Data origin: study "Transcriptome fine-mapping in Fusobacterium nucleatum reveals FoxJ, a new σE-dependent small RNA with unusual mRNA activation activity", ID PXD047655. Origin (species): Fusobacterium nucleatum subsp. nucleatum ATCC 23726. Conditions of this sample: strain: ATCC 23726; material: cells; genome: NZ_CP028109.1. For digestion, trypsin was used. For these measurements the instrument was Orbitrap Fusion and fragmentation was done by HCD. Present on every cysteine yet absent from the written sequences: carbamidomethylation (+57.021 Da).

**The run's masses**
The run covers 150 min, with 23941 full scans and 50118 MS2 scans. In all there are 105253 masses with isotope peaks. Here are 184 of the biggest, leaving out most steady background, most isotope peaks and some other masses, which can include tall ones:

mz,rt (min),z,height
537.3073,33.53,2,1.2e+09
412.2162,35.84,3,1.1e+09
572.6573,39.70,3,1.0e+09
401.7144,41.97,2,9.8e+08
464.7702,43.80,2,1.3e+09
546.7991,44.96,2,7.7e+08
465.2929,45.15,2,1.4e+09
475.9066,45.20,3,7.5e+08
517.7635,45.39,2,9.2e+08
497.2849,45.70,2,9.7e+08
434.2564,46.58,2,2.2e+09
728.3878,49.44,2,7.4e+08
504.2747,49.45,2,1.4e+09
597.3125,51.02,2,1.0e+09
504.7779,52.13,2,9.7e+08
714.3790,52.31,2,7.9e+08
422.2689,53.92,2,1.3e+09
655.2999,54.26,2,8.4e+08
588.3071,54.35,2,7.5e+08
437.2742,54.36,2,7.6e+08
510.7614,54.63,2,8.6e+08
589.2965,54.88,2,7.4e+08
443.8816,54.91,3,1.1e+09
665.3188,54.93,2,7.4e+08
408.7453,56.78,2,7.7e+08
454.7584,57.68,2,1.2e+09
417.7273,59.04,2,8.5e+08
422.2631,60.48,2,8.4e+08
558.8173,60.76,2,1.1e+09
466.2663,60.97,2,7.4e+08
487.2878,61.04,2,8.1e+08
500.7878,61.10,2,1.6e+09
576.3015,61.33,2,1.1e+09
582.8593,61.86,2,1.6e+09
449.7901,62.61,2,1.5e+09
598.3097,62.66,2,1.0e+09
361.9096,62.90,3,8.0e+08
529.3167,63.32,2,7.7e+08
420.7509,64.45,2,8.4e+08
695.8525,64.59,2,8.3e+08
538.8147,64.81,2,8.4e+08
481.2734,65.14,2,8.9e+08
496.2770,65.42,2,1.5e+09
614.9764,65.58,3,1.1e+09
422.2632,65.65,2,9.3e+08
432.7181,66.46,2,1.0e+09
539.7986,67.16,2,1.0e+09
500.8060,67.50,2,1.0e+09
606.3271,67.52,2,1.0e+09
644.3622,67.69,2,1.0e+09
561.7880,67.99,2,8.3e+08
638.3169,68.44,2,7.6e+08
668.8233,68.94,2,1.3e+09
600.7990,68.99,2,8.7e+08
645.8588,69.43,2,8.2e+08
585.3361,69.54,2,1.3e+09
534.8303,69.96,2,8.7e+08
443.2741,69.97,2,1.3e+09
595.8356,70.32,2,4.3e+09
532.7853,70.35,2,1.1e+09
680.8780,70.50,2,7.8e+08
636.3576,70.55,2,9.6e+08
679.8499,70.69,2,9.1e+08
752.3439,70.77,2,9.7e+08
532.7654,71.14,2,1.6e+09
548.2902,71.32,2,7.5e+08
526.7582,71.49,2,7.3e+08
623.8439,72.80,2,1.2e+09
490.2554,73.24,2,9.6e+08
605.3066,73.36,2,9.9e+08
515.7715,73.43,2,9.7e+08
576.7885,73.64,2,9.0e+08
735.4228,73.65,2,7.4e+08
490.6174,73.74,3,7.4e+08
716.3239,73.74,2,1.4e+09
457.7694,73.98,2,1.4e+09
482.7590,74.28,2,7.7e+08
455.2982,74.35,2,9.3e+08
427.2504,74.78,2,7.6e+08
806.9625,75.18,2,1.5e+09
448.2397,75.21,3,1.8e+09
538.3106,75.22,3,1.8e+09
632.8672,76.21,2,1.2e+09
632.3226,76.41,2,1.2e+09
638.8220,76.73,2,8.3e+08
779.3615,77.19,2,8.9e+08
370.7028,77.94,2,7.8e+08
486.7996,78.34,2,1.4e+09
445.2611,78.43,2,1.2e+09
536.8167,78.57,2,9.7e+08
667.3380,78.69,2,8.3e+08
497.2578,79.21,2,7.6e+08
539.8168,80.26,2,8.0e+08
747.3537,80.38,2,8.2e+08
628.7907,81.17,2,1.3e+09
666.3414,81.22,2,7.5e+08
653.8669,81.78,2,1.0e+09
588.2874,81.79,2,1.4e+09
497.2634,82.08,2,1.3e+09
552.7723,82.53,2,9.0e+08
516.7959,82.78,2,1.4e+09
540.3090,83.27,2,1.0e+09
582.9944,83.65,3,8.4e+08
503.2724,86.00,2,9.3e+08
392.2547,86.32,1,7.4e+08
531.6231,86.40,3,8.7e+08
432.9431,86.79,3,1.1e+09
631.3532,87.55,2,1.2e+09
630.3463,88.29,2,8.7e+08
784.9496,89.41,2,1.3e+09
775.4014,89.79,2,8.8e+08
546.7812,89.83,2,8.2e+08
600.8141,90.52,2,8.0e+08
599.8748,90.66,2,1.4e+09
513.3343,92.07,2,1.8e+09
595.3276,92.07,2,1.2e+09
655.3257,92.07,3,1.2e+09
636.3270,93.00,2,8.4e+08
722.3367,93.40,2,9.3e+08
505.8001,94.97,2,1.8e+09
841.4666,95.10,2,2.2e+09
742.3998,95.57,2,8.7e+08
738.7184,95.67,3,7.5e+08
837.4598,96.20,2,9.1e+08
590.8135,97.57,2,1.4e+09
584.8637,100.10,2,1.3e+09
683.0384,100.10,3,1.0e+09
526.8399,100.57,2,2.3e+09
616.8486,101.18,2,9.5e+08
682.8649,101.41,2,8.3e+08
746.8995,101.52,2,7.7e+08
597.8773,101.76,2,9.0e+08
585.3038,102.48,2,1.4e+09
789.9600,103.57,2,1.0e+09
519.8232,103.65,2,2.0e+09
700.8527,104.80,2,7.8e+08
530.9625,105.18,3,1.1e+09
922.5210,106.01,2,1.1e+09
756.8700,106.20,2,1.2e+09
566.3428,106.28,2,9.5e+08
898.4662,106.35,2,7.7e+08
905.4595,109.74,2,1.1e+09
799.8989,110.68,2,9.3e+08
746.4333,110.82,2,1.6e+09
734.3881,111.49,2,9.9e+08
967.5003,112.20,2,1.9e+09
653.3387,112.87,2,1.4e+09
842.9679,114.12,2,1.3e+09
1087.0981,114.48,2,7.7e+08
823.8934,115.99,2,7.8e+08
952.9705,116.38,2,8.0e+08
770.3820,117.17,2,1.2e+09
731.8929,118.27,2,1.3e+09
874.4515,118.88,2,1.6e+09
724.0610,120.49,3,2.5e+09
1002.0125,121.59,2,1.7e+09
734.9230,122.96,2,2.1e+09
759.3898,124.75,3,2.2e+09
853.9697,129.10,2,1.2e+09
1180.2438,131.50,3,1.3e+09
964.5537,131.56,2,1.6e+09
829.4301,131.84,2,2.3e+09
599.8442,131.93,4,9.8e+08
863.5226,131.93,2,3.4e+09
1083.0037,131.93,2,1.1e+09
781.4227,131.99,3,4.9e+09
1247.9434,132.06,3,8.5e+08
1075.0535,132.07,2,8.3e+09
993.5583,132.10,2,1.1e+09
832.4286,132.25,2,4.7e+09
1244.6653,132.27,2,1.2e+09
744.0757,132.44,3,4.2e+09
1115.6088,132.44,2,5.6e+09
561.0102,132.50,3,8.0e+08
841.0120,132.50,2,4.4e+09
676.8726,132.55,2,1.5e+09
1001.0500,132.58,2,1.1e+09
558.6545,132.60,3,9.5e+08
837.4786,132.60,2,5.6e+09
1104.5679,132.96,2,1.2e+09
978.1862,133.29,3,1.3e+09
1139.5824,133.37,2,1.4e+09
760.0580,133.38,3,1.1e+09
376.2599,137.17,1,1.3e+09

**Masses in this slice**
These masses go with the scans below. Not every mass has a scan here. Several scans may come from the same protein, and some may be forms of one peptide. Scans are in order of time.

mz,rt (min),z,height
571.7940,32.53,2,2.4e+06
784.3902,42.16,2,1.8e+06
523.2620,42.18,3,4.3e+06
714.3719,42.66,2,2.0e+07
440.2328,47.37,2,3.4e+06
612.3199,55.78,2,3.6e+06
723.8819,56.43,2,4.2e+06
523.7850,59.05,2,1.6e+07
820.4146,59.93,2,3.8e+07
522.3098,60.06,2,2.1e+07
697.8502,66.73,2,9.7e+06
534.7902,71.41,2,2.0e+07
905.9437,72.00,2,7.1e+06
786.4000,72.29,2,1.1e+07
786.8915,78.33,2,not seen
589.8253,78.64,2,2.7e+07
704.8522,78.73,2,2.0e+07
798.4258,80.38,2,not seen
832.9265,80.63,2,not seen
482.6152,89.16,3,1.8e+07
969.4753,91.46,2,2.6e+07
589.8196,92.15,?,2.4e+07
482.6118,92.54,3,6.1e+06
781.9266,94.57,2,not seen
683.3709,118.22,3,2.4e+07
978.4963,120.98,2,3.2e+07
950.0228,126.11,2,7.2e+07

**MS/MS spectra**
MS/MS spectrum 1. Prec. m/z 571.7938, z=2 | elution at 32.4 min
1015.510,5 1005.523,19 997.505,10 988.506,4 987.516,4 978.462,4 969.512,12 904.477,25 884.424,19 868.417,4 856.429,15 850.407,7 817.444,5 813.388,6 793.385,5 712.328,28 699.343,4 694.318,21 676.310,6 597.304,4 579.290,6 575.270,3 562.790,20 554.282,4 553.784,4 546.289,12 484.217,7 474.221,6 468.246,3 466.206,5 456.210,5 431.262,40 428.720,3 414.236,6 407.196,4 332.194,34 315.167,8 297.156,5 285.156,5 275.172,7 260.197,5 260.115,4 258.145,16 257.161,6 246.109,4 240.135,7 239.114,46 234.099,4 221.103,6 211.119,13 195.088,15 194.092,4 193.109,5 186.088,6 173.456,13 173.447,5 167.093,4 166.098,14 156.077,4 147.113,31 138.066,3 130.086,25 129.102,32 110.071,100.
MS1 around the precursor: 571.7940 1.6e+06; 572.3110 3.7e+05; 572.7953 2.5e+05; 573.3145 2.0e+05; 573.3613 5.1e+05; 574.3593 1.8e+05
Explained peaks: y1 +K 147.113, y2 +Q 275.172, y3 +G 332.194, y4 +V 431.262, y5 +D 546.289, y8 +GTI 817.444, y9 +S 904.477, y10 +T 1005.523, b2 +HT 239.114, b5 +SGT 484.217, b6 +I 597.304, b7 +D 712.328, b9 +VG 868.417, y1-H2O 129.102, y1-NH3 130.086, y2-H2O 257.161, y2-NH3 258.145, y3-NH3 315.167, y4-NH3 414.236, y10-H2O 987.516, b2-H2O 221.103, b5-H2O 466.206, b6-H2O 579.290, b7-H2O 694.318, b8-H2O 793.385, b9-H2O 850.407, b10-H2O 978.462, a2 211.119, parent-H2O++ 562.790, int(GQ) 186.088, int(TSG) 246.109, int(VGQ) 285.156, H immonium 110.071
Best hit: HTSGTIDVGQK, 99%
Protein: Outer membrane autotransporter barrel domain protein (HMPREF0397_0489, D5RBA4)

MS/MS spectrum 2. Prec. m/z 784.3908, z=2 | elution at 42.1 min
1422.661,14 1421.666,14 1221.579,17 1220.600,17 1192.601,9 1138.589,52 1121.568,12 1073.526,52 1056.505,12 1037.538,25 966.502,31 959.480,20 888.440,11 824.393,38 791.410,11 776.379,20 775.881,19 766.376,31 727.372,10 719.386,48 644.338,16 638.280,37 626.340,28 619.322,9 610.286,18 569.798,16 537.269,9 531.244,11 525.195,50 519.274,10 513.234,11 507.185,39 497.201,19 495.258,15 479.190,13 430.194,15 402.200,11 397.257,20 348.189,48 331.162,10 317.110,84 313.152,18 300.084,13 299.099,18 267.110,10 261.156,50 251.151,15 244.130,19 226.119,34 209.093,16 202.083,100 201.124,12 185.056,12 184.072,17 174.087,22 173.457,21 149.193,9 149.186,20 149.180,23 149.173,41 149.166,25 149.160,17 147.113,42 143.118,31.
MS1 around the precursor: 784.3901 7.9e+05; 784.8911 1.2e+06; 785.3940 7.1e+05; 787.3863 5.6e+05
Explained peaks: y1 +K 147.113, y2 +N 261.156, y3 +S 348.189, y4 +F 495.258, y8 824.393, y9 +K[+14.0157] 966.502, y10 +A 1037.538, y10++ 519.274, y11 +T 1138.589, y11++ 569.798, y12++ +I 626.340, y14++ +SD 727.372, b2 +NS 202.083, b3 +D 317.110, b4 +I 430.194, b5 +T 531.244, b9 888.440, b10 +A 959.480, b11 +N 1073.526, b11++ 537.269, b12 +F 1220.600, b14 +SN 1421.666, y2-NH3 244.130, y3-NH3 331.162, y11-NH3 1121.568, b2-H2O 184.072, b2-NH3 185.056, b3-H2O 299.099, b3-NH3 300.084, b5-H2O 513.234, b11-NH3 1056.505, a2 174.087, a4 402.200, a12 1192.601, parent-NH3++ 775.881, parent-NH3++ iso1 776.379, b14 iso1 1422.661
Best hit: NSDITAK[+14.0157]GSANFSNK, 90%
Protein: Outer membrane autotransporter barrel domain protein (HMPREF0397_0489, D5RBA4)

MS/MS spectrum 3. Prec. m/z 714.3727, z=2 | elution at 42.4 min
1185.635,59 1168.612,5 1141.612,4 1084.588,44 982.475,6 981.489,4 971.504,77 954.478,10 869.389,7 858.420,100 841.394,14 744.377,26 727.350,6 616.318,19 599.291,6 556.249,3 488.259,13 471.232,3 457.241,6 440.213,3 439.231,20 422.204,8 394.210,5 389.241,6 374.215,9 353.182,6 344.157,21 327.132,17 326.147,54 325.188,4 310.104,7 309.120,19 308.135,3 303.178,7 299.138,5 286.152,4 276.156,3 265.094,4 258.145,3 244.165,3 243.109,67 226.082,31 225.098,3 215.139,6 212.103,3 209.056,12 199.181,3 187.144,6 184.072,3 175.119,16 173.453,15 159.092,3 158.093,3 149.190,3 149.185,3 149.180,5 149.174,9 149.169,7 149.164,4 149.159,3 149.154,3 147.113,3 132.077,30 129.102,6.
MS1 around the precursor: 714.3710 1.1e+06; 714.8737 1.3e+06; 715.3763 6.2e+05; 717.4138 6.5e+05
Explained peaks: no ion series assigned
Best hit: no peptide assigned

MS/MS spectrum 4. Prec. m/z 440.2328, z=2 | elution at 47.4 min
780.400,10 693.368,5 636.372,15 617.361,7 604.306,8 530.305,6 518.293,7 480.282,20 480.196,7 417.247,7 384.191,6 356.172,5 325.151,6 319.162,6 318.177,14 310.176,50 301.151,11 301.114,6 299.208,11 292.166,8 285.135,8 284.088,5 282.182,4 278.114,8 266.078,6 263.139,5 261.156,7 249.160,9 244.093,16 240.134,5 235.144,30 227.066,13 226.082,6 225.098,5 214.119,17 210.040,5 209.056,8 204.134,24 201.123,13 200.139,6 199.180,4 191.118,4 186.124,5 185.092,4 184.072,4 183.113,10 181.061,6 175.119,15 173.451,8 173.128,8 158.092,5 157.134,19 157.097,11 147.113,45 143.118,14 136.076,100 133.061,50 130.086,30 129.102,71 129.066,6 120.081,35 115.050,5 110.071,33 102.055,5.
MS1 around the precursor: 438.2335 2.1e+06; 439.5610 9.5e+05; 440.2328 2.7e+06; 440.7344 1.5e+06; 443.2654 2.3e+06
Explained peaks: y1 +K 147.113, y2 +Y 310.176, y4 +GI 480.282, y6 +GV 636.372, b2 +DQ 244.093, b3 +G 301.114, y1-H2O 129.102, y1-NH3 130.086, y2-H2O 292.166, b2-H2O 226.082, b2-NH3 227.066, b3-NH3 284.088, int(GVG) 214.119, Y immonium 136.076
Best hit: DQGVGIYK, 99%
Protein: Outer membrane autotransporter barrel domain protein (HMPREF0397_0489, D5RBA4)

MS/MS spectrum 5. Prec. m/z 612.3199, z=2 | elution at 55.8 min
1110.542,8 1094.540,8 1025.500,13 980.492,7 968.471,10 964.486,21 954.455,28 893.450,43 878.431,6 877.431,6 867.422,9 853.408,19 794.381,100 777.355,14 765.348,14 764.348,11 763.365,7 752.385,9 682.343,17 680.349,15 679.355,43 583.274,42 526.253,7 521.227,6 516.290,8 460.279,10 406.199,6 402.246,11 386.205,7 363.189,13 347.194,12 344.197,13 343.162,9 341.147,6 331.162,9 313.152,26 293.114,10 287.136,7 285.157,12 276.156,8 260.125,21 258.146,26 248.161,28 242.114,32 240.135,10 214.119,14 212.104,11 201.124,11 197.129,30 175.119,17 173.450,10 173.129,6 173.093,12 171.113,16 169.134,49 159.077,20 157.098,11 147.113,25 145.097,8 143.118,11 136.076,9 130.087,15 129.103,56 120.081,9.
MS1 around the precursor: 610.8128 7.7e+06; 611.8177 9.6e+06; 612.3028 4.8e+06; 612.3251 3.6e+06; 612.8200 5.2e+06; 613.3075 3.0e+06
Explained peaks: y1 +K 147.113, y2 +T 248.161, y3 +D 363.189, y4 +Y 526.253, y5 +G 583.274, y6 +V 682.343, y8 +GN 853.408, y9 +T 954.455, y11 +GV 1110.542, b2 +LG 171.113, y1-H2O 129.103, y1-NH3 130.087, a2 143.118, int(GVT-H2O) 240.135, int(GVT) 258.146, Y immonium 136.076
Best hit: LGVTGNVGYDTK, 95%
Protein: Outer membrane autotransporter barrel domain protein (HMPREF0397_0489, D5RBA4)
Likely co-fragmented peptide: KNDIYEIAEK [z=2] - y2 276.156, y3 347.194, y4 460.279, y6 752.385, b6 763.365, y8 980.492, y9 1094.540

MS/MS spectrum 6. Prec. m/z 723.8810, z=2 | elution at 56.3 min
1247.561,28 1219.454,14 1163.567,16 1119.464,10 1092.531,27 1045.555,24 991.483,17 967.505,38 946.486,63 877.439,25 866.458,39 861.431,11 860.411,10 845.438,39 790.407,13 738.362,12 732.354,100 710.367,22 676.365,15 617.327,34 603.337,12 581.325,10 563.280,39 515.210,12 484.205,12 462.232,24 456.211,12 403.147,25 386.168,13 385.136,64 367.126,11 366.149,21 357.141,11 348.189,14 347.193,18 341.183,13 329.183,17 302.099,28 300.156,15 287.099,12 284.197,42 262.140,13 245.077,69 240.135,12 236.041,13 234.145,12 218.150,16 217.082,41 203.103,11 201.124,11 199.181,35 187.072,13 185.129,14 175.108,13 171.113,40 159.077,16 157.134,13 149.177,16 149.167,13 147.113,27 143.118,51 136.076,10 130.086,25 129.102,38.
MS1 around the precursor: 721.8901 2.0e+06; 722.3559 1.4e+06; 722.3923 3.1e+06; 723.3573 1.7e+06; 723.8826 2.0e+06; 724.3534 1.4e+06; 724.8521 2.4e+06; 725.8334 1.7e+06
Explained peaks: y1 +K 147.113, y2 +S 234.145, y3 +N 348.189, y4 +N 462.232, y5 +T 563.280, y6 +L 676.365, y7 +N 790.407, y8 +S 877.439, y9 +N 991.483, y10 +T 1092.531, y11 +A 1163.567, b2 +GI 171.113, b3 +L 284.197, y1-H2O 129.102, y1-NH3 130.086, y8-NH3 860.411, a2 143.118, int(NLT) 329.183
Best hit: GILATNSNLTNNSK, 99%
Protein: Outer membrane autotransporter barrel domain protein (HMPREF0397_0489, D5RBA4)

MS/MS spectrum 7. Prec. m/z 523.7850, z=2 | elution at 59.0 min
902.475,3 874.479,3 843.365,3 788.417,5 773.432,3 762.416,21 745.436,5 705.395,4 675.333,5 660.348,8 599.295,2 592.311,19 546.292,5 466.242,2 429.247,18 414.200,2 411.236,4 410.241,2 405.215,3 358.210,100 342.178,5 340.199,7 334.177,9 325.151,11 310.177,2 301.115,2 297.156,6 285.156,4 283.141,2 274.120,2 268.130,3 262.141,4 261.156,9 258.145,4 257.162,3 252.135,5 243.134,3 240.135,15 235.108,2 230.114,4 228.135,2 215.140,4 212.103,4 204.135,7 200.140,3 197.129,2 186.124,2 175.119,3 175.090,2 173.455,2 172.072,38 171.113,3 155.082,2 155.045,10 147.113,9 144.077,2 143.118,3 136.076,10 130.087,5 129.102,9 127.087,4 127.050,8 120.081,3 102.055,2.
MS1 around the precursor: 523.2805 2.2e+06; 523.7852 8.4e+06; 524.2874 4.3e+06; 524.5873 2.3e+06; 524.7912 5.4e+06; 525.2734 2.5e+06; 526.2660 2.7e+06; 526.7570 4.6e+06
Explained peaks: y1 +K 147.113, y2 +G 204.135, y3 +G 261.156, y4 +P 358.210, y5 +A 429.247, y6 +Y 592.311, y7 +I 705.395, y8 +G 762.416, b2 +GN 172.072, b3 +I 285.156, b4 +G 342.178, y1-H2O 129.102, y1-NH3 130.087, y2-H2O 186.124, y4-H2O 340.199, b2-NH3 155.045, b3-NH3 268.130, b4-NH3 325.151, a2 144.077, a3 257.162, int(PG-CO) 127.087, int(IG-CO) 143.118, int(PG) 155.082, int(IG) 171.113, int(NI-CO) 200.140, int(PGG) 212.103, int(NI) 228.135, int(YA) 235.108, int(APGG) 283.141, int(GIY) 334.177, int(GIYA) 405.215, Y immonium 136.076
Best hit: GNIGIYAPGGK, 99%
Protein: Outer membrane autotransporter barrel domain protein (HMPREF0397_0489, D5RBA4)
Likely co-fragmented peptide: GSILEGNIDK [z=2] - b3 258.145, y2 262.141, y5 546.292, y6 675.333, y7 788.417

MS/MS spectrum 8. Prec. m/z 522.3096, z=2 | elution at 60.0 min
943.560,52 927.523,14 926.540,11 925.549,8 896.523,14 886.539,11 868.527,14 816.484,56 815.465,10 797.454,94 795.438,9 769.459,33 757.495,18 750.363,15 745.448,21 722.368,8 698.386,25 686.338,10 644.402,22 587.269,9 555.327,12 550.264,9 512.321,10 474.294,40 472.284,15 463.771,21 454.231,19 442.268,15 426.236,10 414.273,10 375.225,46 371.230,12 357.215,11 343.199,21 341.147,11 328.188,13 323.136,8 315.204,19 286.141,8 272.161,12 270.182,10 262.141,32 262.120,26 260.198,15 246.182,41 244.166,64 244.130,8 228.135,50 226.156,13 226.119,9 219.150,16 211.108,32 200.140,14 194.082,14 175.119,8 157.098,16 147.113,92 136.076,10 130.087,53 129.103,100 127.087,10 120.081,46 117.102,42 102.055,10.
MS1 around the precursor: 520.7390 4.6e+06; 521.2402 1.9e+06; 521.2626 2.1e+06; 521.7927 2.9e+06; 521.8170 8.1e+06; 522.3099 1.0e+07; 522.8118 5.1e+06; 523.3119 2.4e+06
Explained peaks: y1 +K 147.113, y2 +D 262.141, y3 +L 375.225, y4 +V 474.294, y6 +GI 644.402, y7 +T 745.448, y8 +A 816.484, b2 +VQ 228.135, y1-H2O 129.103, y1-NH3 130.087, y2-H2O 244.130, y3-H2O 357.215, y9-H2O 926.540, y9-NH3 927.523, y9-H2O++ 463.771, b2-NH3 211.108, a2 200.140, int(GIV) 270.182, int(TGI) 272.161, int(VLD) 328.188, int(ATGI) 343.199, int(TGIV) 371.230
Best hit: VQATGIVLDK, 99%
Protein: Outer membrane autotransporter barrel domain protein (HMPREF0397_0489, D5RBA4)

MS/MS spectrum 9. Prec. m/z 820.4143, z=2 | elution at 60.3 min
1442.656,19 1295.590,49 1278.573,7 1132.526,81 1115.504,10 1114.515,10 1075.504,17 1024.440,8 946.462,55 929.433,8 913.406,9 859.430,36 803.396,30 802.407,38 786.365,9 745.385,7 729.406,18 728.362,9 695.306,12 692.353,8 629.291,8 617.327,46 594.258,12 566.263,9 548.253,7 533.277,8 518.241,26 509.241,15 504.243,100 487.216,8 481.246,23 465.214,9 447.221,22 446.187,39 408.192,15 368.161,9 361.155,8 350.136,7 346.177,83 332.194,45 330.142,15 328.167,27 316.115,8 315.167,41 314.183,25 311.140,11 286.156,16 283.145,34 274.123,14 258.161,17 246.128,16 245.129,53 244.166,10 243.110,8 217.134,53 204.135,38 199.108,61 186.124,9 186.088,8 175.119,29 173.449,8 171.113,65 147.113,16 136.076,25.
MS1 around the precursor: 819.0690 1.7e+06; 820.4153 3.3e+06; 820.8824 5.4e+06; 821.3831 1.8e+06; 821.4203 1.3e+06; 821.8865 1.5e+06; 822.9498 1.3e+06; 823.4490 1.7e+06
Explained peaks: y1 +K 147.113, y2 +G 204.135, y3 +Q 332.194, b8 802.407, y2-H2O 186.124, y3-H2O 314.183, y3-NH3 315.167
Best hit: TRLGSASEFRDSQGK at M+1, 35% or VYVGKTDDIDPMTGK at M+1, 30% or other, 35%
More than one peptide fits the precursor and some of the fragments.

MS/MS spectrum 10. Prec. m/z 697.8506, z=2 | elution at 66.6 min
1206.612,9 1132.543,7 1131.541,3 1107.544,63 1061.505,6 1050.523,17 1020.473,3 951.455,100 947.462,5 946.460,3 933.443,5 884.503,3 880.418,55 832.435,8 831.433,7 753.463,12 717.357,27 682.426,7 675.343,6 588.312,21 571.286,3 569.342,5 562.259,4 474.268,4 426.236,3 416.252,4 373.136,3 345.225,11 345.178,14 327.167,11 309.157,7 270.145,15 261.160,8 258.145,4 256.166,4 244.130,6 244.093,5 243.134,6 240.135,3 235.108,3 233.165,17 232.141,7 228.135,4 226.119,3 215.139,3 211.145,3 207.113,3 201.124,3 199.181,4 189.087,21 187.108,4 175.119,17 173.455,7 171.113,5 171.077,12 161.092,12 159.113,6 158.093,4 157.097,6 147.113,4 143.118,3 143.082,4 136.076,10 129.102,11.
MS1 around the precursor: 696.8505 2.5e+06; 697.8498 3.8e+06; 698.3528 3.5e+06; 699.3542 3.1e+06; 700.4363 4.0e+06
Explained peaks: y1 +R 175.119, y2 +G 232.141, y3 +L 345.225, y4 +E 474.268, y5 +N 588.312, y6 +E 717.357, y7 +Y 880.418, y8 +A 951.455, y9 +V 1050.523, y10 +G 1107.544, y11 +V 1206.612, b2 +TS 189.087, b4 +VG 345.178, y1-NH3 158.093, y5-NH3 571.286, y8-H2O 933.443, b2-H2O 171.077, b3-H2O 270.145, b4-H2O 327.167, b5-H2O 426.236, a2 161.092, int(VG-CO) 129.102, int(VA-CO) 143.118, int(VG) 157.097, int(SV-CO) 159.113, int(VA) 171.113, int(SV) 187.108, int(AY-CO) 207.113, int(EL-CO) 215.139, int(SVG-H2O) 226.119, int(GVA) 228.135, int(AY) 235.108, int(EL) 243.134, int(EN) 244.093, int(SVG) 244.130, int(VGV) 256.166, int(ENE) 373.136, Y immonium 136.076
Best hit: TSVGVAYENELGR, 99%
Protein: Outer membrane autotransporter barrel domain protein (HMPREF0397_0489, D5RBA4)

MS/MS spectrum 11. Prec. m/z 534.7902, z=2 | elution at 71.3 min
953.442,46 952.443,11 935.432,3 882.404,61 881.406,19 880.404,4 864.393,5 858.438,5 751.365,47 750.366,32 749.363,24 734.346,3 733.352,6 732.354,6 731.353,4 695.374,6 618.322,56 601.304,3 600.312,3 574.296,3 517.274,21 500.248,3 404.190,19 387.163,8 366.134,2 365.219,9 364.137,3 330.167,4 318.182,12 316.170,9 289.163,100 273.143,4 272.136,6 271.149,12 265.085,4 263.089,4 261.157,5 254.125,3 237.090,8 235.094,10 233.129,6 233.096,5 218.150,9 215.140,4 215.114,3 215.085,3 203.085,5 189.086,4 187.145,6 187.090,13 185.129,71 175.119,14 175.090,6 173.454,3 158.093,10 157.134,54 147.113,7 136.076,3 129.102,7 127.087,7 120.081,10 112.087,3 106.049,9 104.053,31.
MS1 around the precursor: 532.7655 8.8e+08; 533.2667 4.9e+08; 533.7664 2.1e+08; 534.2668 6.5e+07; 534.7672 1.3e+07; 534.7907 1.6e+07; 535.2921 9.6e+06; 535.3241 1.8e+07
Explained peaks: y1 +K 147.113, y2 +N 261.157, y6 695.374, y7 +Y 858.438, y1-H2O 129.102, F immonium 120.081, Y immonium 136.076
Best hit: LPYTSFVNK, 90%
Protein: Outer membrane autotransporter barrel domain protein (HMPREF0397_0489, D5RBA4)

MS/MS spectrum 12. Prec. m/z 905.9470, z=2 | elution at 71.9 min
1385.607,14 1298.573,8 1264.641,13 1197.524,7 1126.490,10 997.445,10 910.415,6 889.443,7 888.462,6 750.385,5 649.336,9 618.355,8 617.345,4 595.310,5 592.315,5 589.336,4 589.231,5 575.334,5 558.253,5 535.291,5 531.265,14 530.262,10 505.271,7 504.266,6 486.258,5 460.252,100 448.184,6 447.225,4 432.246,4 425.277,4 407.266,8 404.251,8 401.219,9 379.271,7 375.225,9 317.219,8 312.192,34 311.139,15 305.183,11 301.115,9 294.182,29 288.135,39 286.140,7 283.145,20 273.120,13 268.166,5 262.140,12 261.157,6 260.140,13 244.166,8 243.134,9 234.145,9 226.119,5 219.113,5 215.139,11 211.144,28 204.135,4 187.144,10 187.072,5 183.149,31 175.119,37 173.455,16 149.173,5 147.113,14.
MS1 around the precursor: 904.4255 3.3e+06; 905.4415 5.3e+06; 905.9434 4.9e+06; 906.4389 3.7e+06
Explained peaks: y1 +K 147.113, y2 +S 234.145, y3 +A 305.183, y4 +V 404.251, y5 +M 535.291, y6 +G 592.315, y7 +G 649.336, y8 +T 750.385, y9 +C 910.415, y10 +S 997.445, y11 +E 1126.490, y12 +A 1197.524, y13 +T 1298.573, y14 +S 1385.607, b2 +PL 211.144, b3 +T 312.192, b4 +I 425.277, b3-H2O 294.182, b4-H2O 407.266, a2 183.149
Best hit: PLTISTAESCTGGMVASK at M+1, 90%
Protein: CinA-like protein (FN1929, Q8RHR9)

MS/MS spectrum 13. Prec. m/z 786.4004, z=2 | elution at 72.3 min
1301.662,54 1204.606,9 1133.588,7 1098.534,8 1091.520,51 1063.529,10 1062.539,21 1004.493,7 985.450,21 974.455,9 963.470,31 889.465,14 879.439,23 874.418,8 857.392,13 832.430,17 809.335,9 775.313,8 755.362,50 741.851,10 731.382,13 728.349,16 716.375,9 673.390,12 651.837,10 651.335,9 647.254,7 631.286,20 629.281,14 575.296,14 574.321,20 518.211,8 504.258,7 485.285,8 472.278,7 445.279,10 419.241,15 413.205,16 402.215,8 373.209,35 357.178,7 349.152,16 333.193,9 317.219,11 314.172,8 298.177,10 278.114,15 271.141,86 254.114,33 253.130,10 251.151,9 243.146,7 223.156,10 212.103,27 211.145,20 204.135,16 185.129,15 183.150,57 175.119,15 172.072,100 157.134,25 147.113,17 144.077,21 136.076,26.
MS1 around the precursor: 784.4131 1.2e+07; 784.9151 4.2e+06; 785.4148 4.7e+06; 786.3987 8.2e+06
Explained peaks: y1 +K 147.113, y2 +G 204.135, y3 +I 317.219, y4 +Q 445.279, y5 +E 574.321, y6 +V 673.390, y8 +SE 889.465, y9 +D 1004.493, y10 +S 1091.520, y11 +I 1204.606, y12 +P 1301.662, y12++ 651.335, b2 +NG 172.072, b3 +V 271.141, b3-H2O 253.130, b3-NH3 254.114, a2 144.077, a3 243.146, int(PI-CO) 183.150, int(PI) 211.145, int(PIS) 298.177, int(VEQ) 357.178, int(PISD) 413.205, int(PISDSE) 629.281, y12++ iso1 651.837
Best hit: NGVPISDSEVEQIGK, 99%
Protein: Outer membrane autotransporter barrel domain protein (HMPREF0397_0489, D5RBA4)

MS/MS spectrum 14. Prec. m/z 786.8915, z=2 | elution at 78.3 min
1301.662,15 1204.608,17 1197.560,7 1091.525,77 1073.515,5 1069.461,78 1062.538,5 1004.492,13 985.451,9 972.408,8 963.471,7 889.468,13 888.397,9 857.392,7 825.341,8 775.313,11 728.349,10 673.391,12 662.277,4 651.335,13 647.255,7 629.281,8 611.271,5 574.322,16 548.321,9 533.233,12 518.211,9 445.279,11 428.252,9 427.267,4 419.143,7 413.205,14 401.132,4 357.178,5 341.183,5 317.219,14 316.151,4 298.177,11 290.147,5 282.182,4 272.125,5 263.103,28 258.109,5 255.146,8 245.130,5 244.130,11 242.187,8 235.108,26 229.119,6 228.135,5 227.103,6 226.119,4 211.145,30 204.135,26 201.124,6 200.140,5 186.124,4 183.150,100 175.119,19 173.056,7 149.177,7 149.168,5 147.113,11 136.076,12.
Relative to scan 13, the neutral mass is about 0.98 Da heavier. Shared peaks include that scan's y5, y6, y8, y9, y10, y11, y12 and y12++. Shifted by that mass: that scan's b2 to 173.056, b3 to 272.125.
Explained peaks: y1 +K 147.113, y2 +G 204.135, y3 +I 317.219, y4 +Q 445.279, y5 +E 574.322, y6 +V 673.391, y8 +SE 889.468, y9 +D 1004.492, y10 +S 1091.525, y11 +I 1204.608, y12 +P 1301.662, y12++ 651.335, b2 +N[+0.9840]G 173.056, b3 +V 272.125, y2-H2O 186.124, y4-H2O 427.267, y4-NH3 428.252, y10-H2O 1073.515, a3 244.130, int(PIS) 298.177, int(ISD) 316.151, int(VEQ) 357.178, int(PISD) 413.205, int(SDSE) 419.143, int(PISDSE) 629.281
Best hit: N[+0.9840]GVPISDSEVEQIGK, 98%
Protein: Outer membrane autotransporter barrel domain protein (HMPREF0397_0489, D5RBA4)

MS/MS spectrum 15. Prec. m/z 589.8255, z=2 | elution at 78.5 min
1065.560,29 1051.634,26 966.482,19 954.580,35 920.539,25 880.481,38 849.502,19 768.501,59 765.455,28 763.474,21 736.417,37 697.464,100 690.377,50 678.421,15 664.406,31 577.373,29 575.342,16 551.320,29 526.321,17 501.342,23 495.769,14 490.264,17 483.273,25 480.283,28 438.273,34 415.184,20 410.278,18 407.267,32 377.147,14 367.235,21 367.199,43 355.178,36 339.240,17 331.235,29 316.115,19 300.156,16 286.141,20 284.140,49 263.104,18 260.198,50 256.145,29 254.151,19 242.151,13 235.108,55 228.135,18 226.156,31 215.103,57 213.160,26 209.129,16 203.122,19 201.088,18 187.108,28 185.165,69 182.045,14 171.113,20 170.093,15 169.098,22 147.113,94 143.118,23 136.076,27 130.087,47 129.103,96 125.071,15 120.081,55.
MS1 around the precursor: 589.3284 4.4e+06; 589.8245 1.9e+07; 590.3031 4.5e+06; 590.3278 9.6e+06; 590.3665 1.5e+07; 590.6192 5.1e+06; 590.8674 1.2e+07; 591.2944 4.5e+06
Explained peaks: y1 +K 147.113, y2 +L 260.198, y3 +F 407.267, y5 +GL 577.373, y6 +T 678.421, y7 +S 765.455, y8 +D 880.481, y10 +GQ 1065.560, b2 +LG 171.113, y1-H2O 129.103, y1-NH3 130.087, y9-H2O++ 495.769, a2 143.118, F immonium 120.081
Best hit: LGQDSTGLFLK, 99%
Protein: Outer membrane autotransporter barrel domain protein (HMPREF0397_0489, D5RBA4)
Likely co-fragmented peptide: KPWAPVGIALK [z=2] - b2 226.156, y3 331.235, b4 483.273, y5 501.342, y7 697.464, b7 736.417, y8 768.501, b8 849.502, b9 920.539, y9 954.580, y10 1051.634

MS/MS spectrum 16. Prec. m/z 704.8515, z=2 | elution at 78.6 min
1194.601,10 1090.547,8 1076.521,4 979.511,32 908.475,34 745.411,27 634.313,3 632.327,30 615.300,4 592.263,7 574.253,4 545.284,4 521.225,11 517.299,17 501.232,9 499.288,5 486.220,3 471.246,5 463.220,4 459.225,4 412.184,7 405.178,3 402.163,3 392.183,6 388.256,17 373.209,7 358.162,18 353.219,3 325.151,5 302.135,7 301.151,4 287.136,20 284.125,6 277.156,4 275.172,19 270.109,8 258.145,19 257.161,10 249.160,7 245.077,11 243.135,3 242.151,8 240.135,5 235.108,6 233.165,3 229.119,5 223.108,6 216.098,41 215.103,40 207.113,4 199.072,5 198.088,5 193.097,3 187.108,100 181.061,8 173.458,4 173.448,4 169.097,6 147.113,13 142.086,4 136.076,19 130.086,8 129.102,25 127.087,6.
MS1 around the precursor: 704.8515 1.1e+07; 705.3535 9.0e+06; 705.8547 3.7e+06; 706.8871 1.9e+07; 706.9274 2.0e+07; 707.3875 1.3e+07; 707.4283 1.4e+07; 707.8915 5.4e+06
Explained peaks: y1 +K 147.113, y2 +Q 275.172, y3 +L 388.256, y4 +E 517.299, y5 +D 632.327, y6 +I 745.411, y6++ 373.209, y7 +Y 908.475, y8 +A 979.511, y10 +SQ 1194.601, b2 +DV 215.103, b3 +S 302.135, b5 +QA 501.232, y1-H2O 129.102, y1-NH3 130.086, y2-H2O 257.161, y2-NH3 258.145, y4-H2O 499.288, y5-NH3 615.300, y9-NH3 1090.547, y9-H2O++ 545.284, b3-H2O 284.125, b4-H2O 412.184, a2 187.108, int(SQ-H2O) 198.088, int(AY-CO) 207.113, int(SQ) 216.098, int(ID) 229.119, int(AY) 235.108, int(LQ) 242.151, int(EL) 243.135, int(DE) 245.077, int(YI-CO) 249.160, int(YI) 277.156, int(SQA) 287.136, int(IDE) 358.162, int(YID) 392.183, int(AYID) 463.220, int(IDEL) 471.246, int(DELQ) 486.220, int(YIDE) 521.225, Y immonium 136.076
Best hit: DVSQAYIDELQK, 99%
Protein: Outer membrane autotransporter barrel domain protein (HMPREF0397_0489, D5RBA4)

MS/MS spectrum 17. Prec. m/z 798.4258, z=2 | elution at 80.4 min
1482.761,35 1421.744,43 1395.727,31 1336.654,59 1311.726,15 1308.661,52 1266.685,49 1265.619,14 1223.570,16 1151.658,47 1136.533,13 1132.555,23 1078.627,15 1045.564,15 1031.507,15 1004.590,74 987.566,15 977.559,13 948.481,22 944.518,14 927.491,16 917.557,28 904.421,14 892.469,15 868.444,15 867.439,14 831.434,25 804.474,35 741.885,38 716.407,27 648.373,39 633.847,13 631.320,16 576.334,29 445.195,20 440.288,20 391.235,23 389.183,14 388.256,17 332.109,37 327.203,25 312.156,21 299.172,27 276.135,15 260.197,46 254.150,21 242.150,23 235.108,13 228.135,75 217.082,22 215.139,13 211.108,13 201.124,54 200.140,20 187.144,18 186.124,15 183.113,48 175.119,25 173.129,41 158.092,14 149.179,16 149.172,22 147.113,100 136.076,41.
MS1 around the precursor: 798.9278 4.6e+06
Explained peaks: y1 +K 147.113, y2 +L 260.197, y4 +GA 388.256, y6 +PY 648.373, y7 +R 804.474, y8 +I 917.557, y9 +S 1004.590, y10 +F 1151.658, y10++ 576.334, y11 +D 1266.685, y11++ 633.847, y12 +E 1395.727, y13 +S 1482.761, y13++ 741.885, b2 +LS 201.124, b4 +ED 445.195, b8 948.481, b11 +PYG 1265.619, b12 +A 1336.654, y9-NH3 987.566, b2-H2O 183.113, b3-H2O 312.156, a2 173.129, a12 1308.661, int(SE) 217.082, int(FS) 235.108, int(GAL) 242.150, int(SED) 332.109, int(PYGA) 389.183, Y immonium 136.076
Best hit: LSEDFSIRPYGALK, 99%
Protein: Outer membrane autotransporter barrel domain protein (HMPREF0397_0489, D5RBA4)

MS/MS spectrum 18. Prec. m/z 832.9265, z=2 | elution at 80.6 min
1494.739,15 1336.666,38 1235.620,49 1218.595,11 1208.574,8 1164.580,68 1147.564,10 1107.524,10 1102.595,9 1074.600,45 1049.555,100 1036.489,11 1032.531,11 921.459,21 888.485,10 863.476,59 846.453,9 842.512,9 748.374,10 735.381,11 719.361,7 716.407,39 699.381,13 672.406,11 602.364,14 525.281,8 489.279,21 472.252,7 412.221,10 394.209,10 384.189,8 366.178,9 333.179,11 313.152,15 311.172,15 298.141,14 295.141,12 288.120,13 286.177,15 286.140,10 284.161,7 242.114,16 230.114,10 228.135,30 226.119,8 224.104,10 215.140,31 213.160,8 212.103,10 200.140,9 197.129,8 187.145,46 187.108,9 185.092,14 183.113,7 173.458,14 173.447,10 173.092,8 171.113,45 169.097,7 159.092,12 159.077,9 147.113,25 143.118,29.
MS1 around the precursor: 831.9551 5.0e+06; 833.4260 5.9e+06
Explained peaks: y1 +K 147.113, y3 +GE 333.179, y4 +R 489.279, y5 +I 602.364, y6 +N 716.407, y7 +F 863.476, y8 +W 1049.555, y8++ 525.281, y9 +D 1164.580, y10 +A 1235.620, y11 +T 1336.666, y12++ +T 719.361, y13 +G 1494.739, b2 +VA 171.113, b3 +G 228.135, y4-NH3 472.252, y6-NH3 699.381, y7-NH3 846.453, y8-NH3 1032.531, y9-NH3 1147.564, y10-NH3 1218.595, b4-H2O 311.172, b5-H2O 412.221, a2 143.118, a3 200.140, int(GT) 159.077, int(TA) 173.092, int(AGT-H2O) 212.103, int(AGT) 230.114, int(TAD) 288.120, W immonium 159.092
Best hit: VAGTTADWFNIRGEK, 99%
Protein: Outer membrane autotransporter barrel domain protein (HMPREF0397_0489, D5RBA4)

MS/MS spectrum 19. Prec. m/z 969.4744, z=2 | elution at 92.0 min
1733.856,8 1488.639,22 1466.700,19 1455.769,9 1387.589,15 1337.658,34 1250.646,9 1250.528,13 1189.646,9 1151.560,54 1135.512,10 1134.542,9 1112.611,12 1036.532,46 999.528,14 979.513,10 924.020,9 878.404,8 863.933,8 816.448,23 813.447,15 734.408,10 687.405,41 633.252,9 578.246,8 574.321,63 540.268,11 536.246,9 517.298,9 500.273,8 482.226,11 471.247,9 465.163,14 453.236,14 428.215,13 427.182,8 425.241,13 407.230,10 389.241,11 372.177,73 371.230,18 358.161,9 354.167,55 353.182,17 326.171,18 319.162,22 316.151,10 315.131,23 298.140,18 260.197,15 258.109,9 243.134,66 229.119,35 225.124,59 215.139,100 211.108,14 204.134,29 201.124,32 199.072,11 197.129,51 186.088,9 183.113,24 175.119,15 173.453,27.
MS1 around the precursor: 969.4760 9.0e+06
Explained peaks: no ion series assigned
Best hit: not identified
Some peaks fit a peptide that may have been co-isolated: LTREEAIWLVNEYDGK [z=2] - y2 204.134, b2 215.139, y3 319.162, y4 482.226, b7 813.447, b8 999.528, b9 1112.611

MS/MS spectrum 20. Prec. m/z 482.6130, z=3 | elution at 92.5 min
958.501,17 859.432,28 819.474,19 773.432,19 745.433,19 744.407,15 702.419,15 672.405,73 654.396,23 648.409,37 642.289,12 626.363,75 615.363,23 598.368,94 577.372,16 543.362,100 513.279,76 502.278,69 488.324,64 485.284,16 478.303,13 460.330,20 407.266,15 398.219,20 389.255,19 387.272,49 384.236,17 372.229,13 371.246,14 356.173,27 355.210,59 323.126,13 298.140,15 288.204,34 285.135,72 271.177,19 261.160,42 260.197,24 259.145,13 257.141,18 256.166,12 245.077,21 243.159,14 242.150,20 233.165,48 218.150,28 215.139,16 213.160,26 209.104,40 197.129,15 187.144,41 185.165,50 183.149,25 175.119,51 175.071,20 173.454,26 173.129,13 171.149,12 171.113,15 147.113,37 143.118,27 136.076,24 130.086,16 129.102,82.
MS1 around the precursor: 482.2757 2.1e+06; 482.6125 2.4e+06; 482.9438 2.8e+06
Explained peaks: y1 +K 147.113, y2 +A 218.150, y3 +H 355.210, y4 +F 502.278, y5 +I 615.363, y6 +E 744.407, y7 +D 859.432, y8 +V 958.501, b3 +KFL 389.255, b4 +V 488.324, b6 +VD 702.419, y1-H2O 129.102, y1-NH3 130.086, b2-NH3 259.145, b3-H2O 371.246, b3-NH3 372.229, a4 460.330, int(FHA) 356.173, int(IFH) 398.219
Best hit: KFLVVDEIFHAK, 90%
Protein: Outer membrane autotransporter barrel domain protein (HMPREF0397_0489, D5RBA4)
Likely co-fragmented peptide: ERVQLFEGVVIR [z=3] - y1 175.119, y2 288.204, y3 387.272, b4 513.279, y5 543.362, b5 626.363, y6 672.405, b6 773.432, y7 819.474

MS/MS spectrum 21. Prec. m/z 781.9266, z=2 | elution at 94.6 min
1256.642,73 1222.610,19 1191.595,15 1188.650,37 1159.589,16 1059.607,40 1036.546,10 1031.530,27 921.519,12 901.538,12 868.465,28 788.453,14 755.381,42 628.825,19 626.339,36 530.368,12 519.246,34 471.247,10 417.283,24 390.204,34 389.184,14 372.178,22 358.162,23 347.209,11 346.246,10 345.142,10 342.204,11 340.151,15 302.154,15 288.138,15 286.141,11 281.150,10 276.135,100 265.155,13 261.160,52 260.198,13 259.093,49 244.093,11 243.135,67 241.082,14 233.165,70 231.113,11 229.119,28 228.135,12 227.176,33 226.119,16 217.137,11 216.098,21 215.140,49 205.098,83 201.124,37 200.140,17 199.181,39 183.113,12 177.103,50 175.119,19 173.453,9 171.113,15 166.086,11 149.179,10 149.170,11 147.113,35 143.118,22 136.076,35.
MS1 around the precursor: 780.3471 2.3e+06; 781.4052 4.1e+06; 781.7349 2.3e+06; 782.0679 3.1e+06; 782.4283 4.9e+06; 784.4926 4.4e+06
Explained peaks: y1 +R 175.119, y8 921.519, y9 +D 1036.546, y11 +DA 1222.610, b2 +IL 227.176, a2 199.181, Y immonium 136.076
Best hit: ILIDADNSYGVIIR at M+1, 70% or other, 30%
Protein: Outer membrane autotransporter barrel domain protein (HMPREF0397_0489, D5RBA4), if the peptide is right

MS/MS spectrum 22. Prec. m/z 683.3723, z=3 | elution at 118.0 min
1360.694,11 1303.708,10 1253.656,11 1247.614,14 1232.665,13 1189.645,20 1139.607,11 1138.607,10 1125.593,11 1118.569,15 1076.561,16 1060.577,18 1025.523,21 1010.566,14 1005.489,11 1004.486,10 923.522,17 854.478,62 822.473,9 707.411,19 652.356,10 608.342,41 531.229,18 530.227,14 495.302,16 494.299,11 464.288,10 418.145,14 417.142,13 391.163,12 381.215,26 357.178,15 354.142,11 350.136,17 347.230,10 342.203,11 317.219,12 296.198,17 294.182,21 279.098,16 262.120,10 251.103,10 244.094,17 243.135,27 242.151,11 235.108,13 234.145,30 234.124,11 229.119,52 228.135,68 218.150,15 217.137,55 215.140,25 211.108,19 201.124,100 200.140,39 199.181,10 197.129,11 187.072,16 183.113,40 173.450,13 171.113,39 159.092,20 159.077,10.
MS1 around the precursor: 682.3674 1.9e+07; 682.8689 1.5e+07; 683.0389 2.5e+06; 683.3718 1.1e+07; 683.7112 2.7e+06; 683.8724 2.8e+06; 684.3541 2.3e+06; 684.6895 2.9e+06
Explained peaks: no ion series assigned
Best hit: no peptide assigned

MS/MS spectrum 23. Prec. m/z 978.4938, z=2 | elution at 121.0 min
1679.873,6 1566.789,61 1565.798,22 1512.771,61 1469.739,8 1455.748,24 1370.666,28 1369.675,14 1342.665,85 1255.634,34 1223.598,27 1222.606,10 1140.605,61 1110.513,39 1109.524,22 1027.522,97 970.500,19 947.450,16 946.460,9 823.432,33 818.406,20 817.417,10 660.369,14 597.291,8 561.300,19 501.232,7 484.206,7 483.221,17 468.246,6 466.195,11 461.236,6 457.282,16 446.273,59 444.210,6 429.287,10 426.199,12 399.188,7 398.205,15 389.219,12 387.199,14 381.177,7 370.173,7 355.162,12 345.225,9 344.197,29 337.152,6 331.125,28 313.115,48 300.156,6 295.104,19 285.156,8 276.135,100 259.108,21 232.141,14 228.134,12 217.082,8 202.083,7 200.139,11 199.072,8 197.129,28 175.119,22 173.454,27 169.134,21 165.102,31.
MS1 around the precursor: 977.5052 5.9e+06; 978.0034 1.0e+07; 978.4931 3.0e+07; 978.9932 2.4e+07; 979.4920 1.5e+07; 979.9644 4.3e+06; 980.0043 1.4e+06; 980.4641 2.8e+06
Explained peaks: y1 +R 175.119, y2 +G 232.141, y3 +L 345.225, y4 +T 446.273, y5 +D 561.300, y6 +V 660.369, y7 +Y 823.432, y8 +F 970.500, y9 +G 1027.522, y10 +I 1140.605, y11 +D 1255.634, y12 +S 1342.665, y13 +L 1455.748, y14 +G 1512.771, b2 +ES 217.082, b3 +N 331.125, b4 +L 444.210, b5 +G 501.232, b2-H2O 199.072, b3-H2O 313.115, b4-H2O 426.199, b5-H2O 483.221, b5-NH3 484.206, b6-NH3 597.291, int(NL-CO) 200.139, int(SN) 202.083, int(NL) 228.134, int(NLG) 285.156
Best hit: ESNLGLSDIGFYVDTLGR, 99%
Protein: Outer membrane autotransporter barrel domain protein (HMPREF0397_0489, D5RBA4)
Likely co-fragmented peptide: FQLPVFLYESTATAPNR [z=2] - b2 276.135, b3 389.219, y8 817.417, y9 946.460, y10 1109.524, y11 1222.606, y12 1369.675, y14 1565.798

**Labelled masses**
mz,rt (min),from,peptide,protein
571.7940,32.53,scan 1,HTSGTIDVGQK,Outer membrane autotransporter barrel domain protein (D5RBA4)
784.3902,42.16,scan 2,NSDITAK[+14.0157]GSANFSNK,Outer membrane autotransporter barrel domain protein (D5RBA4)
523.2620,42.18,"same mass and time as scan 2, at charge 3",NSDITAK[+14.0157]GSANFSNK,Outer membrane autotransporter barrel domain protein (D5RBA4)
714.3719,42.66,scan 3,no label,-
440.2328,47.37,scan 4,DQGVGIYK,Outer membrane autotransporter barrel domain protein (D5RBA4)
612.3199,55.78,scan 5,LGVTGNVGYDTK,Outer membrane autotransporter barrel domain protein (D5RBA4)
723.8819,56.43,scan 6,GILATNSNLTNNSK,Outer membrane autotransporter barrel domain protein (D5RBA4)
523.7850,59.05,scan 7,GNIGIYAPGGK,Outer membrane autotransporter barrel domain protein (D5RBA4)
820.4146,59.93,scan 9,TRLGSASEFRDSQGK at M+1 (only a guess),-
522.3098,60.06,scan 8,VQATGIVLDK,Outer membrane autotransporter barrel domain protein (D5RBA4)
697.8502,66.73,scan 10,TSVGVAYENELGR,Outer membrane autotransporter barrel domain protein (D5RBA4)
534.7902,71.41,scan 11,LPYTSFVNK,Outer membrane autotransporter barrel domain protein (D5RBA4)
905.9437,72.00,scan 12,PLTISTAESCTGGMVASK at M+1,FN1929
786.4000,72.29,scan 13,NGVPISDSEVEQIGK,Outer membrane autotransporter barrel domain protein (D5RBA4)
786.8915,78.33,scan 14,N[+0.9840]GVPISDSEVEQIGK,Outer membrane autotransporter barrel domain protein (D5RBA4)
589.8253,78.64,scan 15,LGQDSTGLFLK,Outer membrane autotransporter barrel domain protein (D5RBA4)
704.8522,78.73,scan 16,DVSQAYIDELQK,Outer membrane autotransporter barrel domain protein (D5RBA4)
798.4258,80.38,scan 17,LSEDFSIRPYGALK,Outer membrane autotransporter barrel domain protein (D5RBA4)
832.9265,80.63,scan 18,VAGTTADWFNIRGEK,Outer membrane autotransporter barrel domain protein (D5RBA4)
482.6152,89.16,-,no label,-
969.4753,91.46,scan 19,no label,-
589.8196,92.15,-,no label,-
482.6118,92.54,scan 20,KFLVVDEIFHAK,Outer membrane autotransporter barrel domain protein (D5RBA4)
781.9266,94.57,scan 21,ILIDADNSYGVIIR at M+1 (uncertain),"Outer membrane autotransporter barrel domain protein (D5RBA4), if the peptide is right"
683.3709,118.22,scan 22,no label,-
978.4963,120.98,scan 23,ESNLGLSDIGFYVDTLGR,Outer membrane autotransporter barrel domain protein (D5RBA4)
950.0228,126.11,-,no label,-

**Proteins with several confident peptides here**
- Scans 1, 2, 4, 5, 6, 7, 8, 10, 11, 13, 14, 15, 16, 17, 18, 20 and 23: 16 peptides of Outer membrane autotransporter barrel domain protein (HMPREF0397_0489, D5RBA4). These scans cover residues 2670-2684, 2753-2763, 2783-2796, 2873-2883, 2906-2913, 3041-3051, 3243-3254, 3296-3310, 3315-3332, 3414-3422, 3483-3492, 3612-3623, 3643-3656, 3705-3717, 3727-3741 and 3761-3772 of its 3786 residues. Scan 21 may belong here too.